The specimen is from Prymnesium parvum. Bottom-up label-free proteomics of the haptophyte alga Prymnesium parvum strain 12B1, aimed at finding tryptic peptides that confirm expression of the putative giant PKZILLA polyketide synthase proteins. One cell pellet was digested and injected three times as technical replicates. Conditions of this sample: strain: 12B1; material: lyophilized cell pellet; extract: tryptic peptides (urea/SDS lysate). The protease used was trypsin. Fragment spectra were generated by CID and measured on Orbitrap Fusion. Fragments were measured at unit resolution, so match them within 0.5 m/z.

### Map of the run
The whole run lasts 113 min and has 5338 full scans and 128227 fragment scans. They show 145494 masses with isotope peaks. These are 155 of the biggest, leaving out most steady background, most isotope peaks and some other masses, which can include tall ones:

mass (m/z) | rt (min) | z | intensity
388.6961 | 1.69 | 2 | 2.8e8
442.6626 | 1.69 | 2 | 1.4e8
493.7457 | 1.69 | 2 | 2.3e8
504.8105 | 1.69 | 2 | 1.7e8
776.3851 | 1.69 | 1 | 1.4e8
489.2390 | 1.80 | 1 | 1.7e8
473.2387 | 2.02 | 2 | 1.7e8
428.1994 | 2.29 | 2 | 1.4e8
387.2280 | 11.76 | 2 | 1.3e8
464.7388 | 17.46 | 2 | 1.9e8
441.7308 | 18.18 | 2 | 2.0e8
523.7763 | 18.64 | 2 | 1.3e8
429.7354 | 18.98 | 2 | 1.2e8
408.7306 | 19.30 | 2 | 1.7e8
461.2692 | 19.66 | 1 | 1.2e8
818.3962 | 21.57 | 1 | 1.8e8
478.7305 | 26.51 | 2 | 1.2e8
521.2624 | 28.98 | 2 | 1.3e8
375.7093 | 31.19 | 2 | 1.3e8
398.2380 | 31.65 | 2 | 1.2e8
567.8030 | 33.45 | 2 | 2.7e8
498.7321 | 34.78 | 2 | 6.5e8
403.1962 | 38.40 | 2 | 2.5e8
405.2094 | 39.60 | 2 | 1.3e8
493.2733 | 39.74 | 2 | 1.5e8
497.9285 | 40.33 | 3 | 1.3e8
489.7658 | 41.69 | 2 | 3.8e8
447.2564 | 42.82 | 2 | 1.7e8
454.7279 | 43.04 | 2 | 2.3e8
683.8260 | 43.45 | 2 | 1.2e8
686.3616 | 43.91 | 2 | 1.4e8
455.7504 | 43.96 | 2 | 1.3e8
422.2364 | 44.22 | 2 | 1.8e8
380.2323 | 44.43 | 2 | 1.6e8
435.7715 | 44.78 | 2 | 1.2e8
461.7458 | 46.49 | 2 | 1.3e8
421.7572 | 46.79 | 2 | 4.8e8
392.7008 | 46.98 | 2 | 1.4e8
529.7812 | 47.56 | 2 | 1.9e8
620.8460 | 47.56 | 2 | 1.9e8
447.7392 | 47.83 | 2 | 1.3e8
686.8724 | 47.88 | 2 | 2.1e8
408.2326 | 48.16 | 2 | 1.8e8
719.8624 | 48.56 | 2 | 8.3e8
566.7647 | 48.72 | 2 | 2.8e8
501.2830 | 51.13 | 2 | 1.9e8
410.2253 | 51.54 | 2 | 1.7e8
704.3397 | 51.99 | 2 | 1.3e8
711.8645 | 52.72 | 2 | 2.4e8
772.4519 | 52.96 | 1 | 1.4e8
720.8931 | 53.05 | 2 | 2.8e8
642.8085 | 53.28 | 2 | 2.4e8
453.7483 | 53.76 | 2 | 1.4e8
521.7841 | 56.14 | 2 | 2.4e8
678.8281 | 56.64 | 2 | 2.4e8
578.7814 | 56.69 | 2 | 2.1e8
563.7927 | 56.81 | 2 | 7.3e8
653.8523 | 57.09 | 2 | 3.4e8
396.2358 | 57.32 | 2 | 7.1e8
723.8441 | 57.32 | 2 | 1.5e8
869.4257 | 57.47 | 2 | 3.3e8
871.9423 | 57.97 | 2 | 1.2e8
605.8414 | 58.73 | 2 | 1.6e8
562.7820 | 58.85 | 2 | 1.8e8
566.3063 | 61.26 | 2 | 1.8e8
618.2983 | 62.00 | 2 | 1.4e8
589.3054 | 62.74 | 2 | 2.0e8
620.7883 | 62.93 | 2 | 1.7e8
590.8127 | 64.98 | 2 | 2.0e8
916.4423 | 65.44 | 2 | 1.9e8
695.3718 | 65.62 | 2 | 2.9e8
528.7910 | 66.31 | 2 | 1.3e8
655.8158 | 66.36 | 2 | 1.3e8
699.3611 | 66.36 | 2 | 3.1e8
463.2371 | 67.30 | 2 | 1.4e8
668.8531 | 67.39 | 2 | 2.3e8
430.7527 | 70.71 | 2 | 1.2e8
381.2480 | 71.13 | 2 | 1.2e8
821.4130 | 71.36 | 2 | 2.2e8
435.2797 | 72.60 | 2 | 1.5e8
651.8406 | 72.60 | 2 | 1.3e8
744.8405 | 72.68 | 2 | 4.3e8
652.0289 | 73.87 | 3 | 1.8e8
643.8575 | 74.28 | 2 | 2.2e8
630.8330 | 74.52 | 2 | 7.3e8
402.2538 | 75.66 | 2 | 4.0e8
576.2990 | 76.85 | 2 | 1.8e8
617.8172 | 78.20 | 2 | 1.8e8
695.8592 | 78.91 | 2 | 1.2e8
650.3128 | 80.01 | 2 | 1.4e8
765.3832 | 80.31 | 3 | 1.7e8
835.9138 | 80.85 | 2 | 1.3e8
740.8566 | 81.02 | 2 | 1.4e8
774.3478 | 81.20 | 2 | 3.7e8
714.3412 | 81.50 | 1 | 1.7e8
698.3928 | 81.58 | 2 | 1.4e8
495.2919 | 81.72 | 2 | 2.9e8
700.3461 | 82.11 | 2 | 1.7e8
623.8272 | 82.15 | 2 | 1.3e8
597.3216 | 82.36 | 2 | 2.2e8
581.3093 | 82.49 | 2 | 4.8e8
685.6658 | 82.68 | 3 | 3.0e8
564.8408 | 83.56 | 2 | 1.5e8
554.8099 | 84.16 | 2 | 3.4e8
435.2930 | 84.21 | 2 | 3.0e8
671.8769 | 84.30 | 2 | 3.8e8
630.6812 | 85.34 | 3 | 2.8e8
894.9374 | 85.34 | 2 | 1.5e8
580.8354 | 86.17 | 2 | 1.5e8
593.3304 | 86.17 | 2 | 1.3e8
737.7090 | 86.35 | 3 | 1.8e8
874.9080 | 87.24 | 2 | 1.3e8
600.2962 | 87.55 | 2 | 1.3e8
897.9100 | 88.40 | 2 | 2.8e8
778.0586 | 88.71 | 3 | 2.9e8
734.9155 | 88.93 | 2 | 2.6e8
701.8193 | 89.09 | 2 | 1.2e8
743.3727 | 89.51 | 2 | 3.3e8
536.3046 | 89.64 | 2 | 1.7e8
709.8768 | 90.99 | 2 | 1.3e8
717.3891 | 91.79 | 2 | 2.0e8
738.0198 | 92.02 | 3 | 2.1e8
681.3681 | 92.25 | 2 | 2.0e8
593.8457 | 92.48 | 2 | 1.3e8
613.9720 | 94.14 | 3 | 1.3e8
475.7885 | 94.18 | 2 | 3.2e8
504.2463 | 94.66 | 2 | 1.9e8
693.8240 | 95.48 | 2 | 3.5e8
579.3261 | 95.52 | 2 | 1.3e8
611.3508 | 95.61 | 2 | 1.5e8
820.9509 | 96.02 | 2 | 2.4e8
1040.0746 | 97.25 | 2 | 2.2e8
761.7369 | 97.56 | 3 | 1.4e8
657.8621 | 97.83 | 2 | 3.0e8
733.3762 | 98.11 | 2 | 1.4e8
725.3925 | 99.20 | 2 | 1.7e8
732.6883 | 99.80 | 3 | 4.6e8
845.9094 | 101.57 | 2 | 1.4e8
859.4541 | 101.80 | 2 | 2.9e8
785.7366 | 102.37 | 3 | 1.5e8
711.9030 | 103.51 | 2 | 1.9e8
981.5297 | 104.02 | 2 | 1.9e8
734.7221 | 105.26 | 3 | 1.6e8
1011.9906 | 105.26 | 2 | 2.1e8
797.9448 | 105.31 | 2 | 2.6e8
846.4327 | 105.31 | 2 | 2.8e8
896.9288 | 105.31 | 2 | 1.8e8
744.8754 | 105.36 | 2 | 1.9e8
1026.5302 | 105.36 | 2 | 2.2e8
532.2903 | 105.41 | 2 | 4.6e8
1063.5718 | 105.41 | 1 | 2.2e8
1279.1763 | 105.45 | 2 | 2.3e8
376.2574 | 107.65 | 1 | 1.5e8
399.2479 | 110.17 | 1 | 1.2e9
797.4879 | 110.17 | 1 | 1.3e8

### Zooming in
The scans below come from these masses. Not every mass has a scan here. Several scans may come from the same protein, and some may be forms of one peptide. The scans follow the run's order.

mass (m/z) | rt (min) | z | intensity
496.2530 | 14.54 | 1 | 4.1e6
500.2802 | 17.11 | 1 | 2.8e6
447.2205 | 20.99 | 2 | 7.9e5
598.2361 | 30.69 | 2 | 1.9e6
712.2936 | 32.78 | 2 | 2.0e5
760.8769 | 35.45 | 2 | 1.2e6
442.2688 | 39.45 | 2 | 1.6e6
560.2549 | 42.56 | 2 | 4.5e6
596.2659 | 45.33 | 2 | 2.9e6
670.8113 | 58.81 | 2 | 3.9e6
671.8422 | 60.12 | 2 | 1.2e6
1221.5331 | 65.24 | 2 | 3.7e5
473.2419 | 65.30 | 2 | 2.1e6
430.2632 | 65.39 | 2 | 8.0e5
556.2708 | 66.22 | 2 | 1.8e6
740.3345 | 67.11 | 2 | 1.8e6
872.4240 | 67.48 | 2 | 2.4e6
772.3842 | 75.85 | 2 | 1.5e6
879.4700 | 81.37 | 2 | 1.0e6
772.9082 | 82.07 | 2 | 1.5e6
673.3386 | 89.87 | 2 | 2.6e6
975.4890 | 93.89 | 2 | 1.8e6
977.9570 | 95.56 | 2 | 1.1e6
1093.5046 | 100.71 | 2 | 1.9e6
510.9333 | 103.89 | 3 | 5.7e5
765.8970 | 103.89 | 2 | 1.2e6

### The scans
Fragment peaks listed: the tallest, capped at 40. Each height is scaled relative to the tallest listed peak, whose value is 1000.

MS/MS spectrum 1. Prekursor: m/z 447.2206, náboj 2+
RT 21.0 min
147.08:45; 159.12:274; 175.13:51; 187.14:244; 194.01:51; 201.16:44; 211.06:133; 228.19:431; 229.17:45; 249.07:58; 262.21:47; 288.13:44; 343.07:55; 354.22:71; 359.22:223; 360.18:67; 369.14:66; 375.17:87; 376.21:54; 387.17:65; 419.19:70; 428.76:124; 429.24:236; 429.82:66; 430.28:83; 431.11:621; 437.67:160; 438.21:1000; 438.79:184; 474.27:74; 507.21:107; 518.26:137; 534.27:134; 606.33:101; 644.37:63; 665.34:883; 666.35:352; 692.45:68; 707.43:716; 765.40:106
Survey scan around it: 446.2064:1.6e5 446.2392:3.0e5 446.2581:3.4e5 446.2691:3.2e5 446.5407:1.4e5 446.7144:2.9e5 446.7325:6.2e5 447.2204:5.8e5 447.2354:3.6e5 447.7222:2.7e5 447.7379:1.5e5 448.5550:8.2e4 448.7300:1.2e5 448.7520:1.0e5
Possible identities: {"SVTVMNDK": "99%"}
Protein: Calmodulin (AB1Y20_003034, A0AB34JAQ5)
Peak assignments:
- 147.08: y1+
- 159.12: a2+
- 187.14: b2+
- 262.21: y2+
- 288.13: b3+
- 354.22: y6++
- 359.22: y3-NH3+ or a4+
- 369.14: b4-H2O+
- 376.21: y3+
- 387.17: b4+
- 438.21: p-H2O++
- 507.21: y4+
- 518.26: b5+
- 606.33: y5+
- 707.43: y6+

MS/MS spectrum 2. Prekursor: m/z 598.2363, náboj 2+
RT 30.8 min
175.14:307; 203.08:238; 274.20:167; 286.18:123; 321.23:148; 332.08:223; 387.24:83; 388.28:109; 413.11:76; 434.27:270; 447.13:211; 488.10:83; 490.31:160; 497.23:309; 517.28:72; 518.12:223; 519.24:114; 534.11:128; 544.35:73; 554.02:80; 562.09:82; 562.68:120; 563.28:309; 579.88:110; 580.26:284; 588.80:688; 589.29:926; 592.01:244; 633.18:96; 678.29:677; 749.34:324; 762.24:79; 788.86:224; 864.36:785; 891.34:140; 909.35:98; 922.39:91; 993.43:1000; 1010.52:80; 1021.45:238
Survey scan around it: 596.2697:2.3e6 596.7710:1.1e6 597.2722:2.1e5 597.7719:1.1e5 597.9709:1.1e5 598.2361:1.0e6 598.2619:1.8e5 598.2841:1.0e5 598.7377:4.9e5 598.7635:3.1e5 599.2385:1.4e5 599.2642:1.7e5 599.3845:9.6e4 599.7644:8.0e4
Possible identities: {"AMEDADEC(+57.02)VR": "99%"}
Protein: Uncharacterized protein (AB1Y20_005325, A0AB34J5M3)
Peak assignments:
- 175.14: y1+ or a2+
- 203.08: b2+
- 274.20: y2+
- 332.08: b3+
- 434.27: y3+
- 447.13: b4+
- 497.23: y8++
- 518.12: b5+
- 562.68: y9++
- 563.28: y4+
- 589.29: p-H2O++
- 633.18: b6+
- 678.29: y5+
- 749.34: y6+
- 762.24: b7+
- 864.36: y7+
- 922.39: b8+
- 993.43: y8+
- 1021.45: b9+

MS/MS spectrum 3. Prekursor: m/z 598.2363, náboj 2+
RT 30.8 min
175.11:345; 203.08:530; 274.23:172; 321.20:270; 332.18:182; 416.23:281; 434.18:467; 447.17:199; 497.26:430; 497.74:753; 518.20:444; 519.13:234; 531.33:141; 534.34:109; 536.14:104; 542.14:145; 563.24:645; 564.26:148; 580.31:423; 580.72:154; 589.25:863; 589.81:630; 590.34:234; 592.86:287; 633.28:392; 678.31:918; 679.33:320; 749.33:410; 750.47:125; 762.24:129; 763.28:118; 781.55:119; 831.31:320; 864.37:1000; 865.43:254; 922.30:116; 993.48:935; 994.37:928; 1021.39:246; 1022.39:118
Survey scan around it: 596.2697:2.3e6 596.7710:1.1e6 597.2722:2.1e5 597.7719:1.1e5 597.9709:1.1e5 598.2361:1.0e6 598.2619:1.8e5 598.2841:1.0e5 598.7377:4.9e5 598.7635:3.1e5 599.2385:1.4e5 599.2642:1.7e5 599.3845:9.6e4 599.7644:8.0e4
Same precursor as scan 2 and at about the same time. The peaks in common include scan 2's y2+, y3+, y4+, y5+, y6+, y7+, y8+ and y8++.
Possible identities: {"AMEDADEC(+57.02)VR": "99%"}
Protein: Uncharacterized protein (AB1Y20_005325, A0AB34J5M3)
Peak assignments:
- 175.11: y1+ or a2+
- 203.08: b2+
- 274.23: y2+
- 332.18: b3+
- 416.23: y3-H2O+
- 434.18: y3+
- 447.17: b4+
- 497.26: y8++
- 518.20: b5+
- 563.24: y4+
- 564.26: y4+ 13C
- 589.25: p-H2O++
- 633.28: b6+
- 678.31: y5+
- 679.33: y5+ 13C
- 749.33: y6+
- 750.47: y6+ 13C
- 762.24: b7+
- 864.37: y7+
- 865.43: y7+ 13C
- 922.30: b8+
- 993.48: y8+
- 1021.39: b9+
- 1022.39: b9+ 13C

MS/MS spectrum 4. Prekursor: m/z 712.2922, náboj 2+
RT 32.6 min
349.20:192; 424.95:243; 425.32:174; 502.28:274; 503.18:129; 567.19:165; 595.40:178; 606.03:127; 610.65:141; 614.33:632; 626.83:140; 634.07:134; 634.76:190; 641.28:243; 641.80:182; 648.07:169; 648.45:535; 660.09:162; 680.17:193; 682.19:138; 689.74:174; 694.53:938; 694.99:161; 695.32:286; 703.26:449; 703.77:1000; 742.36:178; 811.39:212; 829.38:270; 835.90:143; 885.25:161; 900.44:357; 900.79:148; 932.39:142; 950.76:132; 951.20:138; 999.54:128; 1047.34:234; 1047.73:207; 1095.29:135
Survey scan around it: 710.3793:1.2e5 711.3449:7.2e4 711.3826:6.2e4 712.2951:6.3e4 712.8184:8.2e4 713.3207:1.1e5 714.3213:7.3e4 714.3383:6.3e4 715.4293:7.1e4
Possible identities: {"AAAYM(+15.99)AM(+15.99)EQYDK": "95%"}
Protein: Uncharacterized protein (AB1Y20_005325, A0AB34J5M3)
Peak assignments:
- 349.20: a4+
- 425.32: y3+
- 595.40: b6+
- 606.03: y9++
- 641.28: y10++
- 682.19: y5+
- 703.77: p-H2O++
- 742.36: b7+
- 811.39: y6-H2O+
- 829.38: y6+
- 900.44: y7+
- 999.54: b9+
- 1047.34: y8+

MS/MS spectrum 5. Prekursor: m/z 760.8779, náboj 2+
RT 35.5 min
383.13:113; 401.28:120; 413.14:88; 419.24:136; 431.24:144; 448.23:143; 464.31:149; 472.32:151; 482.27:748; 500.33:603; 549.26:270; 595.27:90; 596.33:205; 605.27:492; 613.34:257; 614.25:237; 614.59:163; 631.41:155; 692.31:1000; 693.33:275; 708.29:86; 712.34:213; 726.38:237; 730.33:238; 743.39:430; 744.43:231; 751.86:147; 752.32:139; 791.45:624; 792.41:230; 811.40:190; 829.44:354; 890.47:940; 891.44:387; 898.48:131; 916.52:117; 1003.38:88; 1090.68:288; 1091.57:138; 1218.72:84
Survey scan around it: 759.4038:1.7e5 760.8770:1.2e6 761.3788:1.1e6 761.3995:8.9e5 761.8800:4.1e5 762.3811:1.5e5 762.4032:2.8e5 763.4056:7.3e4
Possible identities: {"TGGSQSIVVSGESGAGK": "99%"}
Protein: Calmodulin (AB1Y20_003034, A0AB34JAQ5)
Peak assignments:
- 401.28: y5-H2O+
- 413.14: b5-H2O+
- 419.24: y5+
- 431.24: b5+
- 500.33: b6-H2O+
- 605.27: y7+
- 613.34: b7-H2O+
- 631.41: b7+
- 692.31: y8+
- 693.33: y8+ 13C
- 712.34: b8-H2O+
- 730.33: b8+
- 751.86: p-H2O++
- 791.45: y9+
- 792.41: y9+ 13C
- 811.40: b9-H2O+
- 829.44: b9+
- 890.47: y10+
- 891.44: y10+ 13C
- 898.48: b10-H2O+
- 916.52: b10+
- 1090.68: y12+
- 1091.57: y12+ 13C
- 1218.72: y13+

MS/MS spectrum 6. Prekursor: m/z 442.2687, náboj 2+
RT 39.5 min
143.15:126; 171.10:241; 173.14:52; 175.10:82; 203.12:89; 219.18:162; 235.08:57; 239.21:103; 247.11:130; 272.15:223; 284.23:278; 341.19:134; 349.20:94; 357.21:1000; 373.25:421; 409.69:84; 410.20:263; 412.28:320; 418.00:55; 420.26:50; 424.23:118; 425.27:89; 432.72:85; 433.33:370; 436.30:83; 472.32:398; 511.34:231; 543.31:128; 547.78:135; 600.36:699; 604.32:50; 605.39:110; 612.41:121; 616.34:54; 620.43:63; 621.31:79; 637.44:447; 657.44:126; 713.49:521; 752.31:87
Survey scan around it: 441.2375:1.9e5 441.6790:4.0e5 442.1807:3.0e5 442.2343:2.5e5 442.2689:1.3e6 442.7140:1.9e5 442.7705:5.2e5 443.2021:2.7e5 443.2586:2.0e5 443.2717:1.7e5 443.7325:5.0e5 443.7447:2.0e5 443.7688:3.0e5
Possible identities: {"AVIGAVTPR": "99%"}
Protein: Calmodulin (AB1Y20_003034, A0AB34JAQ5)
Peak assignments:
- 143.15: a2+
- 171.10: b2+
- 175.10: y1+
- 272.15: y2+
- 284.23: b3+
- 341.19: b4+
- 357.21: y7++
- 373.25: y3+
- 412.28: b5+
- 433.33: p-H2O++
- 472.32: y4+
- 511.34: b6+
- 543.31: y5+
- 600.36: y6+
- 612.41: b7+
- 713.49: y7+

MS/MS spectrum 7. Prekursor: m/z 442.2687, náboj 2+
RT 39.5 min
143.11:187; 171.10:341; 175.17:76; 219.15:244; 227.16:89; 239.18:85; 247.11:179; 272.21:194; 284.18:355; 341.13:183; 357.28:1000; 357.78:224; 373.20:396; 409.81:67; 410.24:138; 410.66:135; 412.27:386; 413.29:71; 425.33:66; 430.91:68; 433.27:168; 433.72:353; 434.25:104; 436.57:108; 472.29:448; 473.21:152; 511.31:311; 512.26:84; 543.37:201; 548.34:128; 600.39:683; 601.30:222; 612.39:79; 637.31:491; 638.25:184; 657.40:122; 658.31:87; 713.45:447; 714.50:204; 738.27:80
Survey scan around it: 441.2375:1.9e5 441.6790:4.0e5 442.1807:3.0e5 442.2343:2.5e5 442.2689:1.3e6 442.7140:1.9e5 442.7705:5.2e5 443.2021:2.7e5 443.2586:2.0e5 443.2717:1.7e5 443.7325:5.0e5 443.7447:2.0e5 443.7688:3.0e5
Same precursor as scan 6 and at about the same time. Shared peaks include scan 6's y1+, y2+, y3+, y4+, y5+, y6+, y7+ and y7++.
Possible identities: {"AVIGAVTPR": "99%"}
Protein: Calmodulin (AB1Y20_003034, A0AB34JAQ5)
Peak assignments:
- 143.11: a2+
- 171.10: b2+
- 175.17: y1+
- 272.21: y2+
- 284.18: b3+
- 341.13: b4+
- 357.28: y7++
- 373.20: y3+
- 412.27: b5+
- 413.29: b5+ 13C
- 433.72: p-H2O++
- 472.29: y4+
- 473.21: y4+ 13C
- 511.31: b6+
- 512.26: b6+ 13C
- 543.37: y5+
- 600.39: y6+
- 601.30: y6+ 13C
- 612.39: b7+
- 713.45: y7+
- 714.50: y7+ 13C

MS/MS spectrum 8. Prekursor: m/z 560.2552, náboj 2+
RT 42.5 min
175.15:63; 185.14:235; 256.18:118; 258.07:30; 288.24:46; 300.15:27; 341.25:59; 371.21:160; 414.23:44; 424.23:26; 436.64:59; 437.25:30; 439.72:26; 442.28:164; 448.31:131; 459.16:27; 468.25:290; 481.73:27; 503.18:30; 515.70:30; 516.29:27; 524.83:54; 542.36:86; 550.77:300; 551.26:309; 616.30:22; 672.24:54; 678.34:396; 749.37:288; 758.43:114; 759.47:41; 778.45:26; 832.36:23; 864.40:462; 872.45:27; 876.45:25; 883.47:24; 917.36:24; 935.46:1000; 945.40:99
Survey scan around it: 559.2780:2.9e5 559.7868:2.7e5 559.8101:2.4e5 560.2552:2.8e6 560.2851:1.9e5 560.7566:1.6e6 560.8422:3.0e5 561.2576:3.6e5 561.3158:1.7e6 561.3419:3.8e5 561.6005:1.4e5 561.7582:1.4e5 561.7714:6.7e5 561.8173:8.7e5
Possible identities: {"ALADADDC(+57.02)IR": "99%"}
Protein: Uncharacterized protein (AB1Y20_005325, A0AB34J5M3)
Peak assignments:
- 175.15: y1+
- 185.14: b2+
- 256.18: b3+
- 288.24: y2+
- 371.21: b4+
- 414.23: a5+
- 424.23: b5-H2O+
- 442.28: b5+
- 448.31: y3+
- 468.25: y8++
- 524.83: y9++
- 551.26: p-H2O++
- 672.24: b7+
- 678.34: y5+
- 749.37: y6+
- 832.36: b8+
- 864.40: y7+
- 935.46: y8+
- 945.40: b9+

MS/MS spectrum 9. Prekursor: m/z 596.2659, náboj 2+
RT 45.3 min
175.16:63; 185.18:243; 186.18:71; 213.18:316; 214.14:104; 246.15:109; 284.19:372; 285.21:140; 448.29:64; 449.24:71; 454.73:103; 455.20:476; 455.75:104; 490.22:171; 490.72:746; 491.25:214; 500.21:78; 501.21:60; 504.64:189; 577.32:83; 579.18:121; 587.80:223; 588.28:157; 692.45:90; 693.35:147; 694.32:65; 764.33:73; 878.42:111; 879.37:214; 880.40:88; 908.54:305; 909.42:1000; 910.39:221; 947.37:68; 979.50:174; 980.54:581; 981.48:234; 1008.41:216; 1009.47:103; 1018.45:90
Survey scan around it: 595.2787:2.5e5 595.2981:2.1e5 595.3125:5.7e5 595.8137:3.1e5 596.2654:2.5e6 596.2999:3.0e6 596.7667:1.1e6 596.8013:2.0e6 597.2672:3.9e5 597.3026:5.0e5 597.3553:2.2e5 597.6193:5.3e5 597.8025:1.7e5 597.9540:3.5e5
Possible identities: {"ALEDADEC(+57.02)IR": "90%"}
Protein: Uncharacterized protein (AB1Y20_005325, A0AB34J5M3)
Peak assignments:
- 175.16: y1+
- 185.18: b2+
- 448.29: y3+
- 500.21: b5+
- 577.32: y4+
- 692.45: y5+
- 878.42: y7+

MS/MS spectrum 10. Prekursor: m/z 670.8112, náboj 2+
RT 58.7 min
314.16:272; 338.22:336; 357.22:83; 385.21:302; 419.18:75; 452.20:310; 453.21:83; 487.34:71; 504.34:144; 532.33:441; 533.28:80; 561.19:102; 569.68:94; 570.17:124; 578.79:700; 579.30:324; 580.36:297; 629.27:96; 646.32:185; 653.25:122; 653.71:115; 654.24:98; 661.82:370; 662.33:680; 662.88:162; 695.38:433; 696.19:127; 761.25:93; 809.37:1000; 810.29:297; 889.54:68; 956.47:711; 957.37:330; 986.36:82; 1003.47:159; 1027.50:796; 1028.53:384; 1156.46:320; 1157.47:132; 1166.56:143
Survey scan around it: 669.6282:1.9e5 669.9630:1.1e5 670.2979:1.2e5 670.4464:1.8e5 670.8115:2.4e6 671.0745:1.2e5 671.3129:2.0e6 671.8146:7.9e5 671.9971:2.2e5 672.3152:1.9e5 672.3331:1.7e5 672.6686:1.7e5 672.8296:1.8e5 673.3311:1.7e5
Possible identities: {"AIEAFNDQNYR": "99%"}
Protein: Uncharacterized protein (AB1Y20_005325, A0AB34J5M3)
Peak assignments:
- 314.16: b3+
- 338.22: y2+
- 357.22: a4+
- 385.21: b4+
- 452.20: y3+
- 453.21: y3+ 13C
- 504.34: a5+
- 532.33: b5+
- 533.28: b5+ 13C
- 578.79: y9++
- 629.27: b6-NH3+
- 646.32: b6+
- 661.82: p-H2O++
- 695.38: y5+
- 696.19: y5+ 13C
- 761.25: b7+
- 809.37: y6+
- 810.29: y6+ 13C
- 889.54: b8+
- 956.47: y7+
- 957.37: y7+ 13C
- 986.36: b9-NH3+
- 1003.47: b9+
- 1027.50: y8+
- 1028.53: y8+ 13C
- 1156.46: y9+
- 1157.47: y9+ 13C
- 1166.56: b10+

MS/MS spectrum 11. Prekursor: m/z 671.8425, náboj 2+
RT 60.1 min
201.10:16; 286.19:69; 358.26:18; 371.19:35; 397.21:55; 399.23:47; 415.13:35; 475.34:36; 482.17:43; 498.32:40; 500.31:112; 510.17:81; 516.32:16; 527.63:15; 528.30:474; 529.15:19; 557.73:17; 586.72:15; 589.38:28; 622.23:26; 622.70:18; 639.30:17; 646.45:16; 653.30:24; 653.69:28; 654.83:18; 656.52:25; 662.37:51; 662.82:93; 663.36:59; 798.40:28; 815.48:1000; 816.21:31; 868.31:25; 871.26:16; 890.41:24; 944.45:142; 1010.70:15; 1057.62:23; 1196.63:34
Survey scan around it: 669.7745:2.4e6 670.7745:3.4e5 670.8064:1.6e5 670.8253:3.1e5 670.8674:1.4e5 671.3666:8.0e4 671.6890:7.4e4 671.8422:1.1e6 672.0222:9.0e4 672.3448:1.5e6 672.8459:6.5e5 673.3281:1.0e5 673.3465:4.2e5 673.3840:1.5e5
Possible identities: {"GLDLEPENTQVK": "99%"}
Protein: Uncharacterized protein (AB1Y20_005325, A0AB34J5M3)
Peak assignments:
- 286.19: b3+
- 371.19: a4+
- 399.23: b4+
- 475.34: y4+
- 500.31: a5+
- 510.17: b5-H2O+
- 528.30: b5+
- 529.15: b5+ 13C
- 589.38: y5+
- 662.82: p-H2O++
- 798.40: y7-NH3+
- 815.48: y7+
- 868.31: b8+
- 944.45: y8+
- 1057.62: y9+
- 1196.63: b11+

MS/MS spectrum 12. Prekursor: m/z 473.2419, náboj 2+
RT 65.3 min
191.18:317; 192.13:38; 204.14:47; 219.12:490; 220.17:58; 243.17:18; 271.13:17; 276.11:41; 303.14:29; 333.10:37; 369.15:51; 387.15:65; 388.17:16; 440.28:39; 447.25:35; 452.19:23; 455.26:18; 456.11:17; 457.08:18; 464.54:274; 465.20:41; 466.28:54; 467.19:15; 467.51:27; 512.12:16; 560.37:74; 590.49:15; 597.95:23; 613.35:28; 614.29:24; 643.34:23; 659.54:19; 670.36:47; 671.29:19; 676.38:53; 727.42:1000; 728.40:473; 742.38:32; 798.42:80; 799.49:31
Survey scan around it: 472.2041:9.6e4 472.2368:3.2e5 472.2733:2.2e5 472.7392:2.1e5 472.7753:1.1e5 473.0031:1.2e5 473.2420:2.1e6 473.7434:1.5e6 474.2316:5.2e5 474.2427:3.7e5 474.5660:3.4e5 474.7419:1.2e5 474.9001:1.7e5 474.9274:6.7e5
Possible identities: {"FAGGFYVGK": "99%"}
Protein: Uncharacterized protein (AB1Y20_005325, A0AB34J5M3)
Peak assignments:
- 191.18: a2+
- 204.14: y2+
- 219.12: b2+
- 276.11: b3+
- 303.14: y3+
- 333.10: b4+
- 452.19: a5+
- 464.54: p-H2O++
- 466.28: y4+
- 467.19: y4+ 13C
- 613.35: y5+
- 643.34: b6+
- 670.36: y6+
- 671.29: y6+ 13C
- 727.42: y7+
- 728.40: y7+ 13C
- 742.38: b7+
- 798.42: y8+

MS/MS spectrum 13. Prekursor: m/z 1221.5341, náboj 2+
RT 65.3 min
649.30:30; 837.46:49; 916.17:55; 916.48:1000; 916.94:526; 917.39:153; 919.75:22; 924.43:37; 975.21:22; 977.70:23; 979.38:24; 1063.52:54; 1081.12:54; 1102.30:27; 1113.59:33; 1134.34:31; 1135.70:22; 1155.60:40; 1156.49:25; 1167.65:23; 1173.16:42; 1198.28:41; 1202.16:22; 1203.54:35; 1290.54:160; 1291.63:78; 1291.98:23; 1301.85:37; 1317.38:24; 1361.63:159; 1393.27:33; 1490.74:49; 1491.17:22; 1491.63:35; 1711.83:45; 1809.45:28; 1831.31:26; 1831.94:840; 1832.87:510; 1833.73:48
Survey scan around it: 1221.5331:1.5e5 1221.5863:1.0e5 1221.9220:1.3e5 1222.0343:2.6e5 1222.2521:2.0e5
Possible identities: {"GTC(+57.02)VNAEGYEAPVDAAQADTSSTK": "60%", "anything else": "40%"}
Protein: Calmodulin (AB1Y20_003034, A0AB34JAQ5), if the peptide is right
Peak assignments:
- 837.46: y8+
- 924.43: a9+
- 979.38: y10+
- 1063.52: b10-H2O+
- 1134.34: b11-H2O+
- 1290.54: y13+
- 1291.63: y13+ 13C
- 1361.63: y14+
- 1490.74: y15+

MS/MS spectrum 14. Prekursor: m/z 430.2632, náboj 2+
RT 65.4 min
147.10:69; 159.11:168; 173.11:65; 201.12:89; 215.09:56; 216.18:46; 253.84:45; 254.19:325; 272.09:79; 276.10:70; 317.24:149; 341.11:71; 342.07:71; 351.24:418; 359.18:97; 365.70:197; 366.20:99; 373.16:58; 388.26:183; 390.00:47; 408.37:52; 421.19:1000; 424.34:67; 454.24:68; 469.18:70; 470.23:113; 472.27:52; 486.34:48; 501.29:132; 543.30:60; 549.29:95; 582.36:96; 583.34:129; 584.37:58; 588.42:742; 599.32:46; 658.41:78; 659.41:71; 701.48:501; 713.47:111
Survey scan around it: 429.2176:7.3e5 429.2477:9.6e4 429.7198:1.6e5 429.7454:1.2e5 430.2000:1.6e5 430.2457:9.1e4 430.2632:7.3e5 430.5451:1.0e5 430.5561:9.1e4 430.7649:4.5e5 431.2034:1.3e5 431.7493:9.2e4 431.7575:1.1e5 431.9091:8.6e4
Possible identities: {"GTISLAGLK": "99%"}
Protein: Calmodulin (AB1Y20_003034, A0AB34JAQ5)
Peak assignments:
- 147.10: y1+
- 159.11: b2+
- 254.19: b3-H2O+
- 272.09: b3+
- 317.24: y3+
- 341.11: b4-H2O+
- 351.24: y7++
- 359.18: b4+
- 388.26: y4+
- 421.19: p-H2O++
- 454.24: b5-H2O+
- 472.27: b5+
- 501.29: y5+
- 543.30: b6+
- 582.36: b7-H2O+
- 588.42: y6+
- 701.48: y7+
- 713.47: b8+

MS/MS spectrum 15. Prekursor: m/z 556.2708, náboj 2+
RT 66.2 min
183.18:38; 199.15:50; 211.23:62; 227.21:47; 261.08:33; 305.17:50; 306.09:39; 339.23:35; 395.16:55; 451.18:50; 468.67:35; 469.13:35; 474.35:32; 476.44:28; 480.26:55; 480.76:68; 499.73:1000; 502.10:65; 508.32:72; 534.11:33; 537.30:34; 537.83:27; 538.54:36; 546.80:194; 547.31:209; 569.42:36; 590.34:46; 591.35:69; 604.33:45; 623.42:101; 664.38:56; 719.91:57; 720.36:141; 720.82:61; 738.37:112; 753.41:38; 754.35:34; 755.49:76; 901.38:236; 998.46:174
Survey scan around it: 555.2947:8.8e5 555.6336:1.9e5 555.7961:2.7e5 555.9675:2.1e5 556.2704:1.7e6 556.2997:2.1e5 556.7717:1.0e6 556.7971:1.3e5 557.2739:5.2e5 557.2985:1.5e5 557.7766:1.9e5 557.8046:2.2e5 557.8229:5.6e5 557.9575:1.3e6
Possible identities: {"IPYDDIYGR": "99%"}
Protein: Calmodulin (AB1Y20_003034, A0AB34JAQ5)
Peak assignments:
- 183.18: a2+
- 211.23: b2+
- 395.16: y3+
- 499.73: y8++
- 508.32: y4+
- 547.31: p-H2O++
- 604.33: b5+
- 623.42: y5+
- 720.36: y6-H2O+
- 738.37: y6+
- 901.38: y7+
- 998.46: y8+

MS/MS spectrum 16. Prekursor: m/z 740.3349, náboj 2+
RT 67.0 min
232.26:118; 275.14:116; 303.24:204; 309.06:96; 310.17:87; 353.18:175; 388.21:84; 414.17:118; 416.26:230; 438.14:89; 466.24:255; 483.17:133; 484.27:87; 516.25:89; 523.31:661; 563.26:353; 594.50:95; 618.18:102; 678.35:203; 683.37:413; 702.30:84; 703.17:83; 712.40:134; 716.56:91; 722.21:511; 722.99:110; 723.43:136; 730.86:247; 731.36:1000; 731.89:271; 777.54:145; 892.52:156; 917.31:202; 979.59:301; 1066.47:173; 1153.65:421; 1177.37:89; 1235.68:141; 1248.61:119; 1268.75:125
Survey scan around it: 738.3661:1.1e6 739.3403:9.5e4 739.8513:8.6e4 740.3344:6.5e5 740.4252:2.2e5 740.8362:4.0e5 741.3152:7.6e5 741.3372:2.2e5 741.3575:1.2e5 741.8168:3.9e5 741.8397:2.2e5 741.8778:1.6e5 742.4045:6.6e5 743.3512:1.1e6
Possible identities: {"NPDSSSDDVFLAGR": "99%"}
Protein: Calmodulin (AB1Y20_003034, A0AB34JAQ5)
Peak assignments:
- 232.26: y2+
- 303.24: y3+
- 309.06: b3-H2O+
- 414.17: b4+
- 416.26: y4+
- 483.17: b5-H2O+
- 563.26: y5+
- 683.37: y13++
- 731.36: p-H2O++
- 777.54: y7+
- 892.52: y8+
- 917.31: b9+
- 979.59: y9+
- 1066.47: y10+
- 1153.65: y11+
- 1177.37: b11+
- 1248.61: b12+
- 1268.75: y12+

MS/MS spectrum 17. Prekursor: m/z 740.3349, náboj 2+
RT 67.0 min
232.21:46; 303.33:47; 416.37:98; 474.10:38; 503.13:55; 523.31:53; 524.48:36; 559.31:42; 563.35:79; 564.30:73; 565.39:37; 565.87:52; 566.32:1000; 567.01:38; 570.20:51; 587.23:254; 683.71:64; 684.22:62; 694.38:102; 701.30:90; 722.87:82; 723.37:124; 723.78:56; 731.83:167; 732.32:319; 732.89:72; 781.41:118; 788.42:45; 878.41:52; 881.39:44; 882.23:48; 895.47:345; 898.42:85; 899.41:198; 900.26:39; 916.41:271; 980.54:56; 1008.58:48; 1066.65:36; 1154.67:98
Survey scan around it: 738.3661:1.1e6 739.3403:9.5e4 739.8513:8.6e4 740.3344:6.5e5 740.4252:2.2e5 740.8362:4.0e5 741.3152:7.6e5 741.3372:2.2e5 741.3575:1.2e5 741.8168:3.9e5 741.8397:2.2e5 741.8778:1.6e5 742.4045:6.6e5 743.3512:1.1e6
Same precursor as scan 16 and at about the same time. Shared peaks include scan 16's y2+, y3+, y4+, y5+ and y10+.
Possible identities: {"NPDSSSDDVFLAGR": "90%"}
Protein: Calmodulin (AB1Y20_003034, A0AB34JAQ5)
Peak assignments:
- 232.21: y2+
- 303.33: y3+
- 416.37: y4+
- 563.35: y5+
- 570.20: b6-H2O+
- 732.32: p-NH3++
- 899.41: b9-H2O+
- 1066.65: y10+

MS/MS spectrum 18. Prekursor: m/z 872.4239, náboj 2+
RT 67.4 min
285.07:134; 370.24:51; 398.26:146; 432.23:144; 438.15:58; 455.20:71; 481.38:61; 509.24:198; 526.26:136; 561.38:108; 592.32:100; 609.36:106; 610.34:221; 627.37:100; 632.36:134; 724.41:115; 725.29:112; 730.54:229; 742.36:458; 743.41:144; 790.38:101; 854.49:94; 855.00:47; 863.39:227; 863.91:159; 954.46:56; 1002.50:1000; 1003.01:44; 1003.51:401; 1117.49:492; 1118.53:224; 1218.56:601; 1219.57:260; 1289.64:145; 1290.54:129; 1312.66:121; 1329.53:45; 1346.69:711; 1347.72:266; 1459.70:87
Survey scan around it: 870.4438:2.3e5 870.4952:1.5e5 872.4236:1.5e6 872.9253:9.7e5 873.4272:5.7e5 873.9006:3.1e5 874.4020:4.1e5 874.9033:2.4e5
Possible identities: {"ANVLGATDPDSAAEGSIR": "99%"}
Protein: Uncharacterized protein (AB1Y20_005325, A0AB34J5M3)
Peak assignments:
- 285.07: b3+
- 370.24: a4+
- 398.26: b4+
- 432.23: y4+
- 438.15: b5-NH3+
- 455.20: b5+
- 509.24: b6-NH3+
- 526.26: b6+
- 561.38: y5+
- 609.36: b7-H2O+
- 610.34: b7-NH3+
- 627.37: b7+
- 632.36: y6+
- 724.41: b8-H2O+
- 730.54: y15++
- 742.36: b8+
- 743.41: b8+ 13C
- 790.38: y8+
- 863.39: p-H2O++
- 954.46: b10+
- 1002.50: y10+
- 1117.49: y11+
- 1118.53: y11+ 13C
- 1218.56: y12+
- 1219.57: y12+ 13C
- 1289.64: y13+
- 1290.54: y13+ 13C
- 1312.66: b14+
- 1329.53: y14-NH3+
- 1346.69: y14+
- 1347.72: y14+ 13C
- 1459.70: y15+

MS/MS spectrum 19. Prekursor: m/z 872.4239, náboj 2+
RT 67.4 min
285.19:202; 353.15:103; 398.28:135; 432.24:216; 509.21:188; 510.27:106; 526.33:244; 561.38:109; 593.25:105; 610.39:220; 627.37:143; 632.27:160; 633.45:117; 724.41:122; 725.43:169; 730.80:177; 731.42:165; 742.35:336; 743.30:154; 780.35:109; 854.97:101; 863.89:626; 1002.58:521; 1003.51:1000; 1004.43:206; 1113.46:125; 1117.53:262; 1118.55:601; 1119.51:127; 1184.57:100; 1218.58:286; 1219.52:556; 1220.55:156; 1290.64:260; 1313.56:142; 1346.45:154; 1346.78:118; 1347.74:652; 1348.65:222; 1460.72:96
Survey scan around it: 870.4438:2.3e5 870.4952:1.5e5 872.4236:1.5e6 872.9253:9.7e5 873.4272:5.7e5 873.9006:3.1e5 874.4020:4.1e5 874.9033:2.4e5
Same precursor as scan 18 and at about the same time. The peaks in common include that scan's b8+, y4+, y5+, y6+, y10+, y11+, y12+ and y14+.
Possible identities: {"ANVLGATDPDSAAEGSIR": "99%"}
Protein: Uncharacterized protein (AB1Y20_005325, A0AB34J5M3)
Peak assignments:
- 285.19: b3+
- 398.28: b4+
- 432.24: y4+
- 509.21: b6-NH3+
- 526.33: b6+
- 561.38: y5+
- 610.39: b7-NH3+
- 627.37: b7+
- 632.27: y6+
- 724.41: b8-H2O+
- 725.43: b8-NH3+
- 742.35: b8+
- 743.30: b8+ 13C
- 1002.58: y10+
- 1117.53: y11+
- 1218.58: y12+
- 1346.78: y14+

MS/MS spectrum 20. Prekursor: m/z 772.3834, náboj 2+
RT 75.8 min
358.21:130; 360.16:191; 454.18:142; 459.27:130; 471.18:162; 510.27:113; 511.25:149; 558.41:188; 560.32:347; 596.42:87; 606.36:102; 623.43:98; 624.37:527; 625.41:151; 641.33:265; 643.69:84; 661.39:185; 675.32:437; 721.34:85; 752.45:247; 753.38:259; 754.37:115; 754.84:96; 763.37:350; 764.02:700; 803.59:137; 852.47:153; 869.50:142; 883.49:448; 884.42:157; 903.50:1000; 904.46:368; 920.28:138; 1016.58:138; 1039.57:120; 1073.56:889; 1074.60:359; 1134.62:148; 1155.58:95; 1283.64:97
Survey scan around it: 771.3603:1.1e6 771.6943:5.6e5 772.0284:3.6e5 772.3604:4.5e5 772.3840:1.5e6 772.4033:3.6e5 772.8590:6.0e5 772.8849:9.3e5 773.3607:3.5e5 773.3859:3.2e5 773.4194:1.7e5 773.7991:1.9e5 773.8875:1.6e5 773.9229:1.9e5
Possible identities: {"DANGLGIEVDTVQGR": "99%"}
Protein: Calmodulin (AB1Y20_003034, A0AB34JAQ5)
Peak assignments:
- 358.21: b4+
- 360.16: y3+
- 454.18: b5-NH3+
- 459.27: y4+
- 471.18: b5+
- 510.27: b6-H2O+
- 511.25: b6-NH3+
- 560.32: y5+
- 641.33: b7+
- 675.32: y6+
- 752.45: b8-H2O+
- 753.38: b8-NH3+
- 754.37: b8-NH3+ 13C
- 763.37: p-H2O++
- 852.47: b9-NH3+
- 869.50: b9+
- 903.50: y8+
- 904.46: y8+ 13C
- 1016.58: y9+
- 1073.56: y10+
- 1074.60: y10+ 13C

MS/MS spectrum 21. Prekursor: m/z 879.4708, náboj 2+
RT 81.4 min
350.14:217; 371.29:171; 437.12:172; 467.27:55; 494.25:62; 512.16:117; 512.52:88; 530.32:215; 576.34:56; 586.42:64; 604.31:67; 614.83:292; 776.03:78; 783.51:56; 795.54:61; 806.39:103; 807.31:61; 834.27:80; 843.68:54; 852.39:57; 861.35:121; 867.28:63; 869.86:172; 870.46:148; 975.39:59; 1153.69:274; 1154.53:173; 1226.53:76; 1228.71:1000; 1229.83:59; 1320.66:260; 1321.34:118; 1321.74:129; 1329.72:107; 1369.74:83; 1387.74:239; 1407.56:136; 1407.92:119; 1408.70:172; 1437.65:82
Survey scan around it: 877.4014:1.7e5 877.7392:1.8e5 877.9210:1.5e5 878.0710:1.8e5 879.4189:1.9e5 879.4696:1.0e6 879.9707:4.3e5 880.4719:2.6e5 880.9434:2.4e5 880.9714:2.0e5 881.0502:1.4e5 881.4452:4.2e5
Possible identities: {"VESLTPPAYNTTIPVR": "90%"}
Protein: Calmodulin (AB1Y20_003034, A0AB34JAQ5)
Peak assignments:
- 371.29: y3+
- 467.27: y4-NH3+
- 512.16: b5-H2O+
- 530.32: b5+
- 614.83: y11++
- 783.51: y7-NH3+
- 795.54: b8+
- 870.46: p-H2O++
- 1228.71: y11+
- 1229.83: y11+ 13C
- 1329.72: y12+
- 1369.74: b13-H2O+
- 1387.74: b13+

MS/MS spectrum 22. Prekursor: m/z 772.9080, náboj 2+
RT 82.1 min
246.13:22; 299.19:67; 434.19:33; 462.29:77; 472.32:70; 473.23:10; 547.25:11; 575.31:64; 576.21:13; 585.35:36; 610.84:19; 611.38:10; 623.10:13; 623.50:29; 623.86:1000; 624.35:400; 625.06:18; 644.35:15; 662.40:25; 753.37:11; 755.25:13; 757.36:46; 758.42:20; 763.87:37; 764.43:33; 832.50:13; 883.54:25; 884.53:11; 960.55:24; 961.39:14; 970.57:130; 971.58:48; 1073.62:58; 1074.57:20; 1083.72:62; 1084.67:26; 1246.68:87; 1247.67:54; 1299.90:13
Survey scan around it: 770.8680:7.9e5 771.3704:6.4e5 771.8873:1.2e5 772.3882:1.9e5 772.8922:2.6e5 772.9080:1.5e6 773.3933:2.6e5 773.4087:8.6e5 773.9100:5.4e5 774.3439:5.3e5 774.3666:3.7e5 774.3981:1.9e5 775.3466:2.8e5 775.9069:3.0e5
Possible identities: {"(-17.03)-QAAAHLSLGQLPEAR": "99%"}
Protein: Uncharacterized protein (AB1Y20_005325, A0AB34J5M3)
Peak assignments:
- 246.13: y2+
- 434.19: a5+
- 462.29: b5+
- 472.32: y4+
- 473.23: y4+ 13C
- 575.31: b6+
- 576.21: b6+ 13C
- 585.35: y5+
- 644.35: b7-H2O+
- 662.40: b7+
- 757.36: b8-H2O+
- 763.87: p-H2O++
- 832.50: b9+
- 883.54: y8+
- 884.53: y8+ 13C
- 960.55: b10+
- 961.39: b10+ 13C
- 970.57: y9+
- 971.58: y9+ 13C
- 1073.62: b11+
- 1074.57: b11+ 13C
- 1083.72: y10+
- 1084.67: y10+ 13C

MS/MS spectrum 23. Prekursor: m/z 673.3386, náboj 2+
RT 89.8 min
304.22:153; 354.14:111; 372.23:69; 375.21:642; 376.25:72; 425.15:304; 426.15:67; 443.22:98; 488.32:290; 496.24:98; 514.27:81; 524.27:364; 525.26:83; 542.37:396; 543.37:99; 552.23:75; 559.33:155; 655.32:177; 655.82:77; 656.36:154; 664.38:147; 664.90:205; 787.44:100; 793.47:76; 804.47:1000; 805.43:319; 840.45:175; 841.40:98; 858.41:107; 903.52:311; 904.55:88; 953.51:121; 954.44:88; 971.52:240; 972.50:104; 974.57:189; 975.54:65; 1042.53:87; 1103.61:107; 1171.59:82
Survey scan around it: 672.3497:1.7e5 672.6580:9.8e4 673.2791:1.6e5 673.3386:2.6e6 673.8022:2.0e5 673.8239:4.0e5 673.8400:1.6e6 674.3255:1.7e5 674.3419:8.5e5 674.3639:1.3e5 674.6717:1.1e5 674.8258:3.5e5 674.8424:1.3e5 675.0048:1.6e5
Possible identities: {"ELEAVMNAIAER": "99%"}
Protein: Uncharacterized protein (AB1Y20_005325, A0AB34J5M3)
Peak assignments:
- 304.22: y2+
- 354.14: b3-H2O+
- 372.23: b3+
- 375.21: y3+
- 376.25: y3+ 13C
- 425.15: b4-H2O+
- 426.15: b4-H2O+ 13C
- 443.22: b4+
- 488.32: y4+
- 514.27: a5+
- 524.27: b5-H2O+
- 525.26: b5-H2O+ 13C
- 542.37: b5+
- 543.37: b5+ 13C
- 552.23: y10++
- 559.33: y5+
- 655.32: b6-H2O+
- 664.38: p-H2O++
- 787.44: b7+
- 804.47: y7+
- 805.43: y7+ 13C
- 840.45: b8-H2O+
- 858.41: b8+
- 903.52: y8+
- 904.55: y8+ 13C
- 953.51: b9-H2O+
- 954.44: b9-H2O+ 13C
- 971.52: b9+
- 972.50: b9+ 13C
- 974.57: y9+
- 975.54: y9+ 13C
- 1042.53: b10+
- 1103.61: y10+
- 1171.59: b11+

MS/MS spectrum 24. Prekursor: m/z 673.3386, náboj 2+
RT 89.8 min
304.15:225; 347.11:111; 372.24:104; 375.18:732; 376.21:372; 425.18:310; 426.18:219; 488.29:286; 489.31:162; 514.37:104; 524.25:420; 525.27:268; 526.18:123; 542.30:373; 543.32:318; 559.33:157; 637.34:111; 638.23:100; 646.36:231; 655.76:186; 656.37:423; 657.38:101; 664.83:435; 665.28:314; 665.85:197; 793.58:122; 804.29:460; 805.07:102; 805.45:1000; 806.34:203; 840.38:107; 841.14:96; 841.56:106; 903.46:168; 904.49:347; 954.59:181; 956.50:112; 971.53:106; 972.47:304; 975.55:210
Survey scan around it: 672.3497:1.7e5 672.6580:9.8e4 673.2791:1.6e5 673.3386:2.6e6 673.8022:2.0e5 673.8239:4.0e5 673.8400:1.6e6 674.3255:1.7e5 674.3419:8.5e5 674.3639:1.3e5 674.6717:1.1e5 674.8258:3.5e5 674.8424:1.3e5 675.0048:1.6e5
Same precursor as scan 23 and at about the same time. Shared peaks include that scan's b5+, b9+, y2+, y3+, y4+, y5+, y7+ and y8+.
Possible identities: {"ELEAVMNAIAER": "99%"}
Protein: Uncharacterized protein (AB1Y20_005325, A0AB34J5M3)
Peak assignments:
- 304.15: y2+
- 372.24: b3+
- 375.18: y3+
- 425.18: b4-H2O+
- 488.29: y4+
- 514.37: a5+
- 524.25: b5-H2O+
- 542.30: b5+
- 559.33: y5+
- 665.28: p-NH3++
- 804.29: y7+
- 840.38: b8-H2O+
- 903.46: y8+
- 956.50: y9-H2O+
- 971.53: b9+

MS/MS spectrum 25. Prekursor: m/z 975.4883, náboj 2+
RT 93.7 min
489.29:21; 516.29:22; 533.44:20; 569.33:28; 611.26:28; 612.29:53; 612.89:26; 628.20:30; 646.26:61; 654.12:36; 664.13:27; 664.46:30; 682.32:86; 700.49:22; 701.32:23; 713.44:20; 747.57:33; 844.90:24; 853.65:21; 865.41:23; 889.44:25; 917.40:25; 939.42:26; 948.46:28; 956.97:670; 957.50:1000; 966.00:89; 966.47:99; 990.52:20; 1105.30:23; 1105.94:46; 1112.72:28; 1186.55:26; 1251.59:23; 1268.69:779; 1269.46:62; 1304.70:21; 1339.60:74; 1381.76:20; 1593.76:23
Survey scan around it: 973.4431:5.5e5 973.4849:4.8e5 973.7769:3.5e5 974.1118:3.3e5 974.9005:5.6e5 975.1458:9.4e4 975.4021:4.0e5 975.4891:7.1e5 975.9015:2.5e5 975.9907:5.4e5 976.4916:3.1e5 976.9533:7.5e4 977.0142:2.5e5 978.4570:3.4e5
Possible identities: {"SSYSSGIPNSNSVLAELPK": "60%", "anything else": "40%"}
Protein: Uncharacterized protein (AB1Y20_005325, A0AB34J5M3), if the peptide is right
Peak assignments:
- 569.33: b6+
- 664.46: b7-H2O+
- 682.32: b7+
- 865.41: a9+
- 966.47: p-H2O++
- 1251.59: y12-NH3+
- 1268.69: y12+
- 1381.76: y13+
- 1593.76: b16+

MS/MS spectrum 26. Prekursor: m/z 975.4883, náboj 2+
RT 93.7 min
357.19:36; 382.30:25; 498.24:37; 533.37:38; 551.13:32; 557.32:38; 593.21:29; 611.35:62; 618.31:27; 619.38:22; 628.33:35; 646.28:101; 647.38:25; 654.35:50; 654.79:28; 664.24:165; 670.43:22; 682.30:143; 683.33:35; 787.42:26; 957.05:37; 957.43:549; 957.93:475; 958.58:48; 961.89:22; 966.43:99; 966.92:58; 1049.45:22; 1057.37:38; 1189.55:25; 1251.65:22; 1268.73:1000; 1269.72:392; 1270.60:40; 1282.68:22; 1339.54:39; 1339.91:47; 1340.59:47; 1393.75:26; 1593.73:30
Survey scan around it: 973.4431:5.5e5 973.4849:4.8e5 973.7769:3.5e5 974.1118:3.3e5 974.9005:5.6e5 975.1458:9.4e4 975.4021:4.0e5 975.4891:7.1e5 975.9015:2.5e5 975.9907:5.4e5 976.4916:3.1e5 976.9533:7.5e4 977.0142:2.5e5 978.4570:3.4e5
Possible identities: {"SSYSSGIPNSNSVLAELPK": "90%"}
Protein: Uncharacterized protein (AB1Y20_005325, A0AB34J5M3)
Peak assignments:
- 357.19: y3+
- 551.13: b6-H2O+
- 557.32: y5+
- 654.35: a7+
- 664.24: b7-H2O+
- 670.43: y6+
- 682.30: b7+
- 683.33: b7+ 13C
- 966.43: p-H2O++
- 1251.65: y12-NH3+
- 1268.73: y12+
- 1269.72: y12+ 13C
- 1393.75: b14+
- 1593.73: b16+

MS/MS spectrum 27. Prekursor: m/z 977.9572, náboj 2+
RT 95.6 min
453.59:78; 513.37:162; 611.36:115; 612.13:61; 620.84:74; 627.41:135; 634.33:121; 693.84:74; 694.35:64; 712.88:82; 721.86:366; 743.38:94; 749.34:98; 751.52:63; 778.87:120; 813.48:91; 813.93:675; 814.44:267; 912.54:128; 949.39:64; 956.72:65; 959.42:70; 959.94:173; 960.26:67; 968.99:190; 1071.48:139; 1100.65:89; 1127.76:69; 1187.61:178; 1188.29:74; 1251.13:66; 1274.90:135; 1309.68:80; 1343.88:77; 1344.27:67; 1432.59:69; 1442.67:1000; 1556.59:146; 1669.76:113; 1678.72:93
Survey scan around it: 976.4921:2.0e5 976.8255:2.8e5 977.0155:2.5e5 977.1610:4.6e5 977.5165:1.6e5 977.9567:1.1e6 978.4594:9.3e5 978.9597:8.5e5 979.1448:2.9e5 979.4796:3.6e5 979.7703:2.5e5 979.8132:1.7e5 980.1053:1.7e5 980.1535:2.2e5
Possible identities: {"WVLNPGTSSTYDEWTAK": "99%"}
Protein: Calmodulin (AB1Y20_003034, A0AB34JAQ5)
Peak assignments:
- 513.37: b4+
- 634.33: y5+
- 712.88: y13-H2O++
- 721.86: y13++
- 749.34: y6+
- 751.52: b7-NH3+
- 778.87: y14++
- 912.54: y7+
- 968.99: p-H2O++
- 1100.65: y9+
- 1187.61: y10+
- 1432.59: b13-H2O+
- 1442.67: y13+
- 1556.59: y14+
- 1669.76: y15+

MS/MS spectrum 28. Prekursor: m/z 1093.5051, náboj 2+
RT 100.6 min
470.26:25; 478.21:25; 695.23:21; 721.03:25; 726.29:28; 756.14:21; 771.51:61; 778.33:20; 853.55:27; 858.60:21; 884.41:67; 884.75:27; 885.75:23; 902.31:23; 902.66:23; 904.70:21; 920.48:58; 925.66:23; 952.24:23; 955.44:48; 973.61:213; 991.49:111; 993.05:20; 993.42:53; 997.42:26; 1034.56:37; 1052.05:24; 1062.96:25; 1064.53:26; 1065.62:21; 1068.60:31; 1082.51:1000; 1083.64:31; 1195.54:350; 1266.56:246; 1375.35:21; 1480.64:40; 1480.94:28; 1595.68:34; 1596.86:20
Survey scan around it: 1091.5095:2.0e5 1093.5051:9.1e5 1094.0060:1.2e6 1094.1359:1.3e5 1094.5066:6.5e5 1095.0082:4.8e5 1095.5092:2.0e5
Possible identities: {"SLYGGIDTLALPNDYDDSEK": "90%"}
Protein: Uncharacterized protein (AB1Y20_005325, A0AB34J5M3)
Peak assignments:
- 920.48: b9+
- 973.61: b10-H2O+
- 991.49: b10+
- 993.42: y18++
- 1082.51: y9+
- 1083.64: y9+ 13C
- 1195.54: y10+
- 1266.56: y11+
- 1480.64: y13+
- 1595.68: y14+
- 1596.86: y14+ 13C

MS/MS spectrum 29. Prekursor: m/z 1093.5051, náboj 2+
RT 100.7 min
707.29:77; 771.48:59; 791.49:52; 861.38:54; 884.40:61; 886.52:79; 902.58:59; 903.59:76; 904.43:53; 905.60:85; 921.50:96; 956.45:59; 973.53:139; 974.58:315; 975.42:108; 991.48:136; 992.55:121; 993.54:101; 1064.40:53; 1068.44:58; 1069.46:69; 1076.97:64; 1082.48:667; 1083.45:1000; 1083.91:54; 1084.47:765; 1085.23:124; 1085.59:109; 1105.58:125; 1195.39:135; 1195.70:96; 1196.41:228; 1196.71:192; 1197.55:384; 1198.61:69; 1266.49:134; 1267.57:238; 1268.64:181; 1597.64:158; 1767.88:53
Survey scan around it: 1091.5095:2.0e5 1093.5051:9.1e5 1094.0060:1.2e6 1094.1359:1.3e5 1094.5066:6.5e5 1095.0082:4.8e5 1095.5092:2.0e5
The same precursor as scan 28 and at about the same time. Recurring here: scan 28's b10+, y9+, y10+ and y11+.
Possible identities: {"SLYGGIDTLALPNDYDDSEK": "60%", "anything else": "40%"}
Protein: Uncharacterized protein (AB1Y20_005325, A0AB34J5M3), if the peptide is right
Peak assignments:
- 902.58: b9-H2O+
- 973.53: b10-H2O+
- 991.48: b10+
- 1064.40: y9-H2O+
- 1082.48: y9+
- 1195.39: y10+
- 1266.49: y11+

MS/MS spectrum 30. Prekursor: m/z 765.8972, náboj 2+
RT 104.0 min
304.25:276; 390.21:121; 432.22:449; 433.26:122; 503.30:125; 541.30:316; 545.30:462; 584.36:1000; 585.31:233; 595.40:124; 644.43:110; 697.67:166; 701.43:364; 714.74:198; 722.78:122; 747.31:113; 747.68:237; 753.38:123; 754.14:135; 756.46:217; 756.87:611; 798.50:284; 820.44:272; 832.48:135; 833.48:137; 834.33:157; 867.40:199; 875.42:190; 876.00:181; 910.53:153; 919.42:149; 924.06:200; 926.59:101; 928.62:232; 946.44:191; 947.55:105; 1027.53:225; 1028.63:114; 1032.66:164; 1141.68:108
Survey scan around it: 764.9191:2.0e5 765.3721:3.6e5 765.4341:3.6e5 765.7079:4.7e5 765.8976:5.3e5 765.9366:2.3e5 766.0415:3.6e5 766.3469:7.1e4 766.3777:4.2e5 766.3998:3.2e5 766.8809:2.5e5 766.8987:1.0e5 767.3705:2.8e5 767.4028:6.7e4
Possible identities: {"QELQLVMDAISQR": "99%"}
Protein: Uncharacterized protein (AB1Y20_005325, A0AB34J5M3)
Peak assignments:
- 390.21: y3+
- 503.30: y4+
- 584.36: a5+
- 595.40: b5-NH3+
- 756.87: p-H2O++
- 820.44: y7+
- 919.42: y8+
- 1032.66: y9+
- 1141.68: b10+

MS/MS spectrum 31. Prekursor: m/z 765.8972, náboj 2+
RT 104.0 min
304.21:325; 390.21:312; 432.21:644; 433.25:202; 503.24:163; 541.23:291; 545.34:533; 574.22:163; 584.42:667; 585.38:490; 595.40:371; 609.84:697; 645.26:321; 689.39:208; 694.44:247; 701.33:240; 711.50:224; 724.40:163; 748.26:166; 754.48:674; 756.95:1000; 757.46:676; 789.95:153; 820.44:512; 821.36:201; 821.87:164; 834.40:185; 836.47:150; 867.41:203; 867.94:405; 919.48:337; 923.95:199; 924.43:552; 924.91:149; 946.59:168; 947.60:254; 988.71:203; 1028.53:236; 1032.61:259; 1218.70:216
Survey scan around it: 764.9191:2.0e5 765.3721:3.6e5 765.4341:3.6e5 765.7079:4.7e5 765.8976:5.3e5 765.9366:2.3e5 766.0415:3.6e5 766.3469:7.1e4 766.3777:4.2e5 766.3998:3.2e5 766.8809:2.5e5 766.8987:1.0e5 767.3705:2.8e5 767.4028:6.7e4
Same precursor as scan 30 and at about the same time. Recurring here: scan 30's y3+, y4+, y7+, y8+ and y9+.
Possible identities: {"QELQLVMDAISQR": "99%"}
Protein: Uncharacterized protein (AB1Y20_005325, A0AB34J5M3)
Peak assignments:
- 390.21: y3+
- 503.24: y4+
- 574.22: y5+
- 595.40: b5-NH3+
- 689.39: y6+
- 694.44: b6-NH3+
- 711.50: b6+
- 756.95: p-H2O++
- 820.44: y7+
- 821.36: y7+ 13C
- 919.48: y8+
- 1028.53: b9+
- 1032.61: y9+

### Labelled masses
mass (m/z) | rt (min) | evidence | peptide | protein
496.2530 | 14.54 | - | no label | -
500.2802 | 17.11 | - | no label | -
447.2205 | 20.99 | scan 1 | SVTVMNDK | Calmodulin (A0AB34JAQ5)
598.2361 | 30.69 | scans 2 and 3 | AMEDADEC(+57.02)VR | Uncharacterized protein (A0AB34J5M3)
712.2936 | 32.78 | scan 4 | AAAYM(+15.99)AM(+15.99)EQYDK | Uncharacterized protein (A0AB34J5M3)
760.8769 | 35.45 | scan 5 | TGGSQSIVVSGESGAGK | Calmodulin (A0AB34JAQ5)
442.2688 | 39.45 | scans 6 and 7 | AVIGAVTPR | Calmodulin (A0AB34JAQ5)
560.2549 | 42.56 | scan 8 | ALADADDC(+57.02)IR | Uncharacterized protein (A0AB34J5M3)
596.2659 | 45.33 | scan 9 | ALEDADEC(+57.02)IR | Uncharacterized protein (A0AB34J5M3)
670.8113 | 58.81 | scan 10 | AIEAFNDQNYR | Uncharacterized protein (A0AB34J5M3)
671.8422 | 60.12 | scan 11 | GLDLEPENTQVK | Uncharacterized protein (A0AB34J5M3)
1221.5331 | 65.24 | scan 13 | GTC(+57.02)VNAEGYEAPVDAAQADTSSTK (uncertain) | Calmodulin (A0AB34JAQ5), if the peptide is right
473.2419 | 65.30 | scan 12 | FAGGFYVGK | Uncharacterized protein (A0AB34J5M3)
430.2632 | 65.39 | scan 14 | GTISLAGLK | Calmodulin (A0AB34JAQ5)
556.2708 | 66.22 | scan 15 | IPYDDIYGR | Calmodulin (A0AB34JAQ5)
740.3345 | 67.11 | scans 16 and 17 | NPDSSSDDVFLAGR | Calmodulin (A0AB34JAQ5)
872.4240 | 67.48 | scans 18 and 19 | ANVLGATDPDSAAEGSIR | Uncharacterized protein (A0AB34J5M3)
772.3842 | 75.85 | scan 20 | DANGLGIEVDTVQGR | Calmodulin (A0AB34JAQ5)
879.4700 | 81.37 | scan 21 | VESLTPPAYNTTIPVR | Calmodulin (A0AB34JAQ5)
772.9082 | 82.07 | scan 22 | (-17.03)-QAAAHLSLGQLPEAR | Uncharacterized protein (A0AB34J5M3)
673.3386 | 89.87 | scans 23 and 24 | ELEAVMNAIAER | Uncharacterized protein (A0AB34J5M3)
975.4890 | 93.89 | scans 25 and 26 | SSYSSGIPNSNSVLAELPK | Uncharacterized protein (A0AB34J5M3)
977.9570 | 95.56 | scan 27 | WVLNPGTSSTYDEWTAK | Calmodulin (A0AB34JAQ5)
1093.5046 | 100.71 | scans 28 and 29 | SLYGGIDTLALPNDYDDSEK | Uncharacterized protein (A0AB34J5M3)
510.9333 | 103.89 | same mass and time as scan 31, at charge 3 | QELQLVMDAISQR | Uncharacterized protein (A0AB34J5M3)
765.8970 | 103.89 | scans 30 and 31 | QELQLVMDAISQR | Uncharacterized protein (A0AB34J5M3)

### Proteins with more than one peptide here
- Scans 1, 5, 6, 7, 14, 15, 16, 17, 20, 21 and 27: 9 peptides of Calmodulin (AB1Y20_003034, A0AB34JAQ5). These scans cover residues 33-46, 163-179, 395-402, 701-709, 991-1014, 1097-1112, 1971-1979 and 2004-2020 of its 2026 residues. Scan 13 may belong here too.
- Scans 2, 3, 4, 8, 9, 10, 11, 12, 18, 19, 22, 23, 24, 26, 28, 30 and 31: 13 peptides of Uncharacterized protein (AB1Y20_005325, A0AB34J5M3). These scans cover residues 102-119, 359-367, 374-412, 478-487, 532-543, 557-567, 591-612, 660-672, 750-764, 770-781 and 845-854 of its 919 residues. Scans 25 and 29 may belong here too.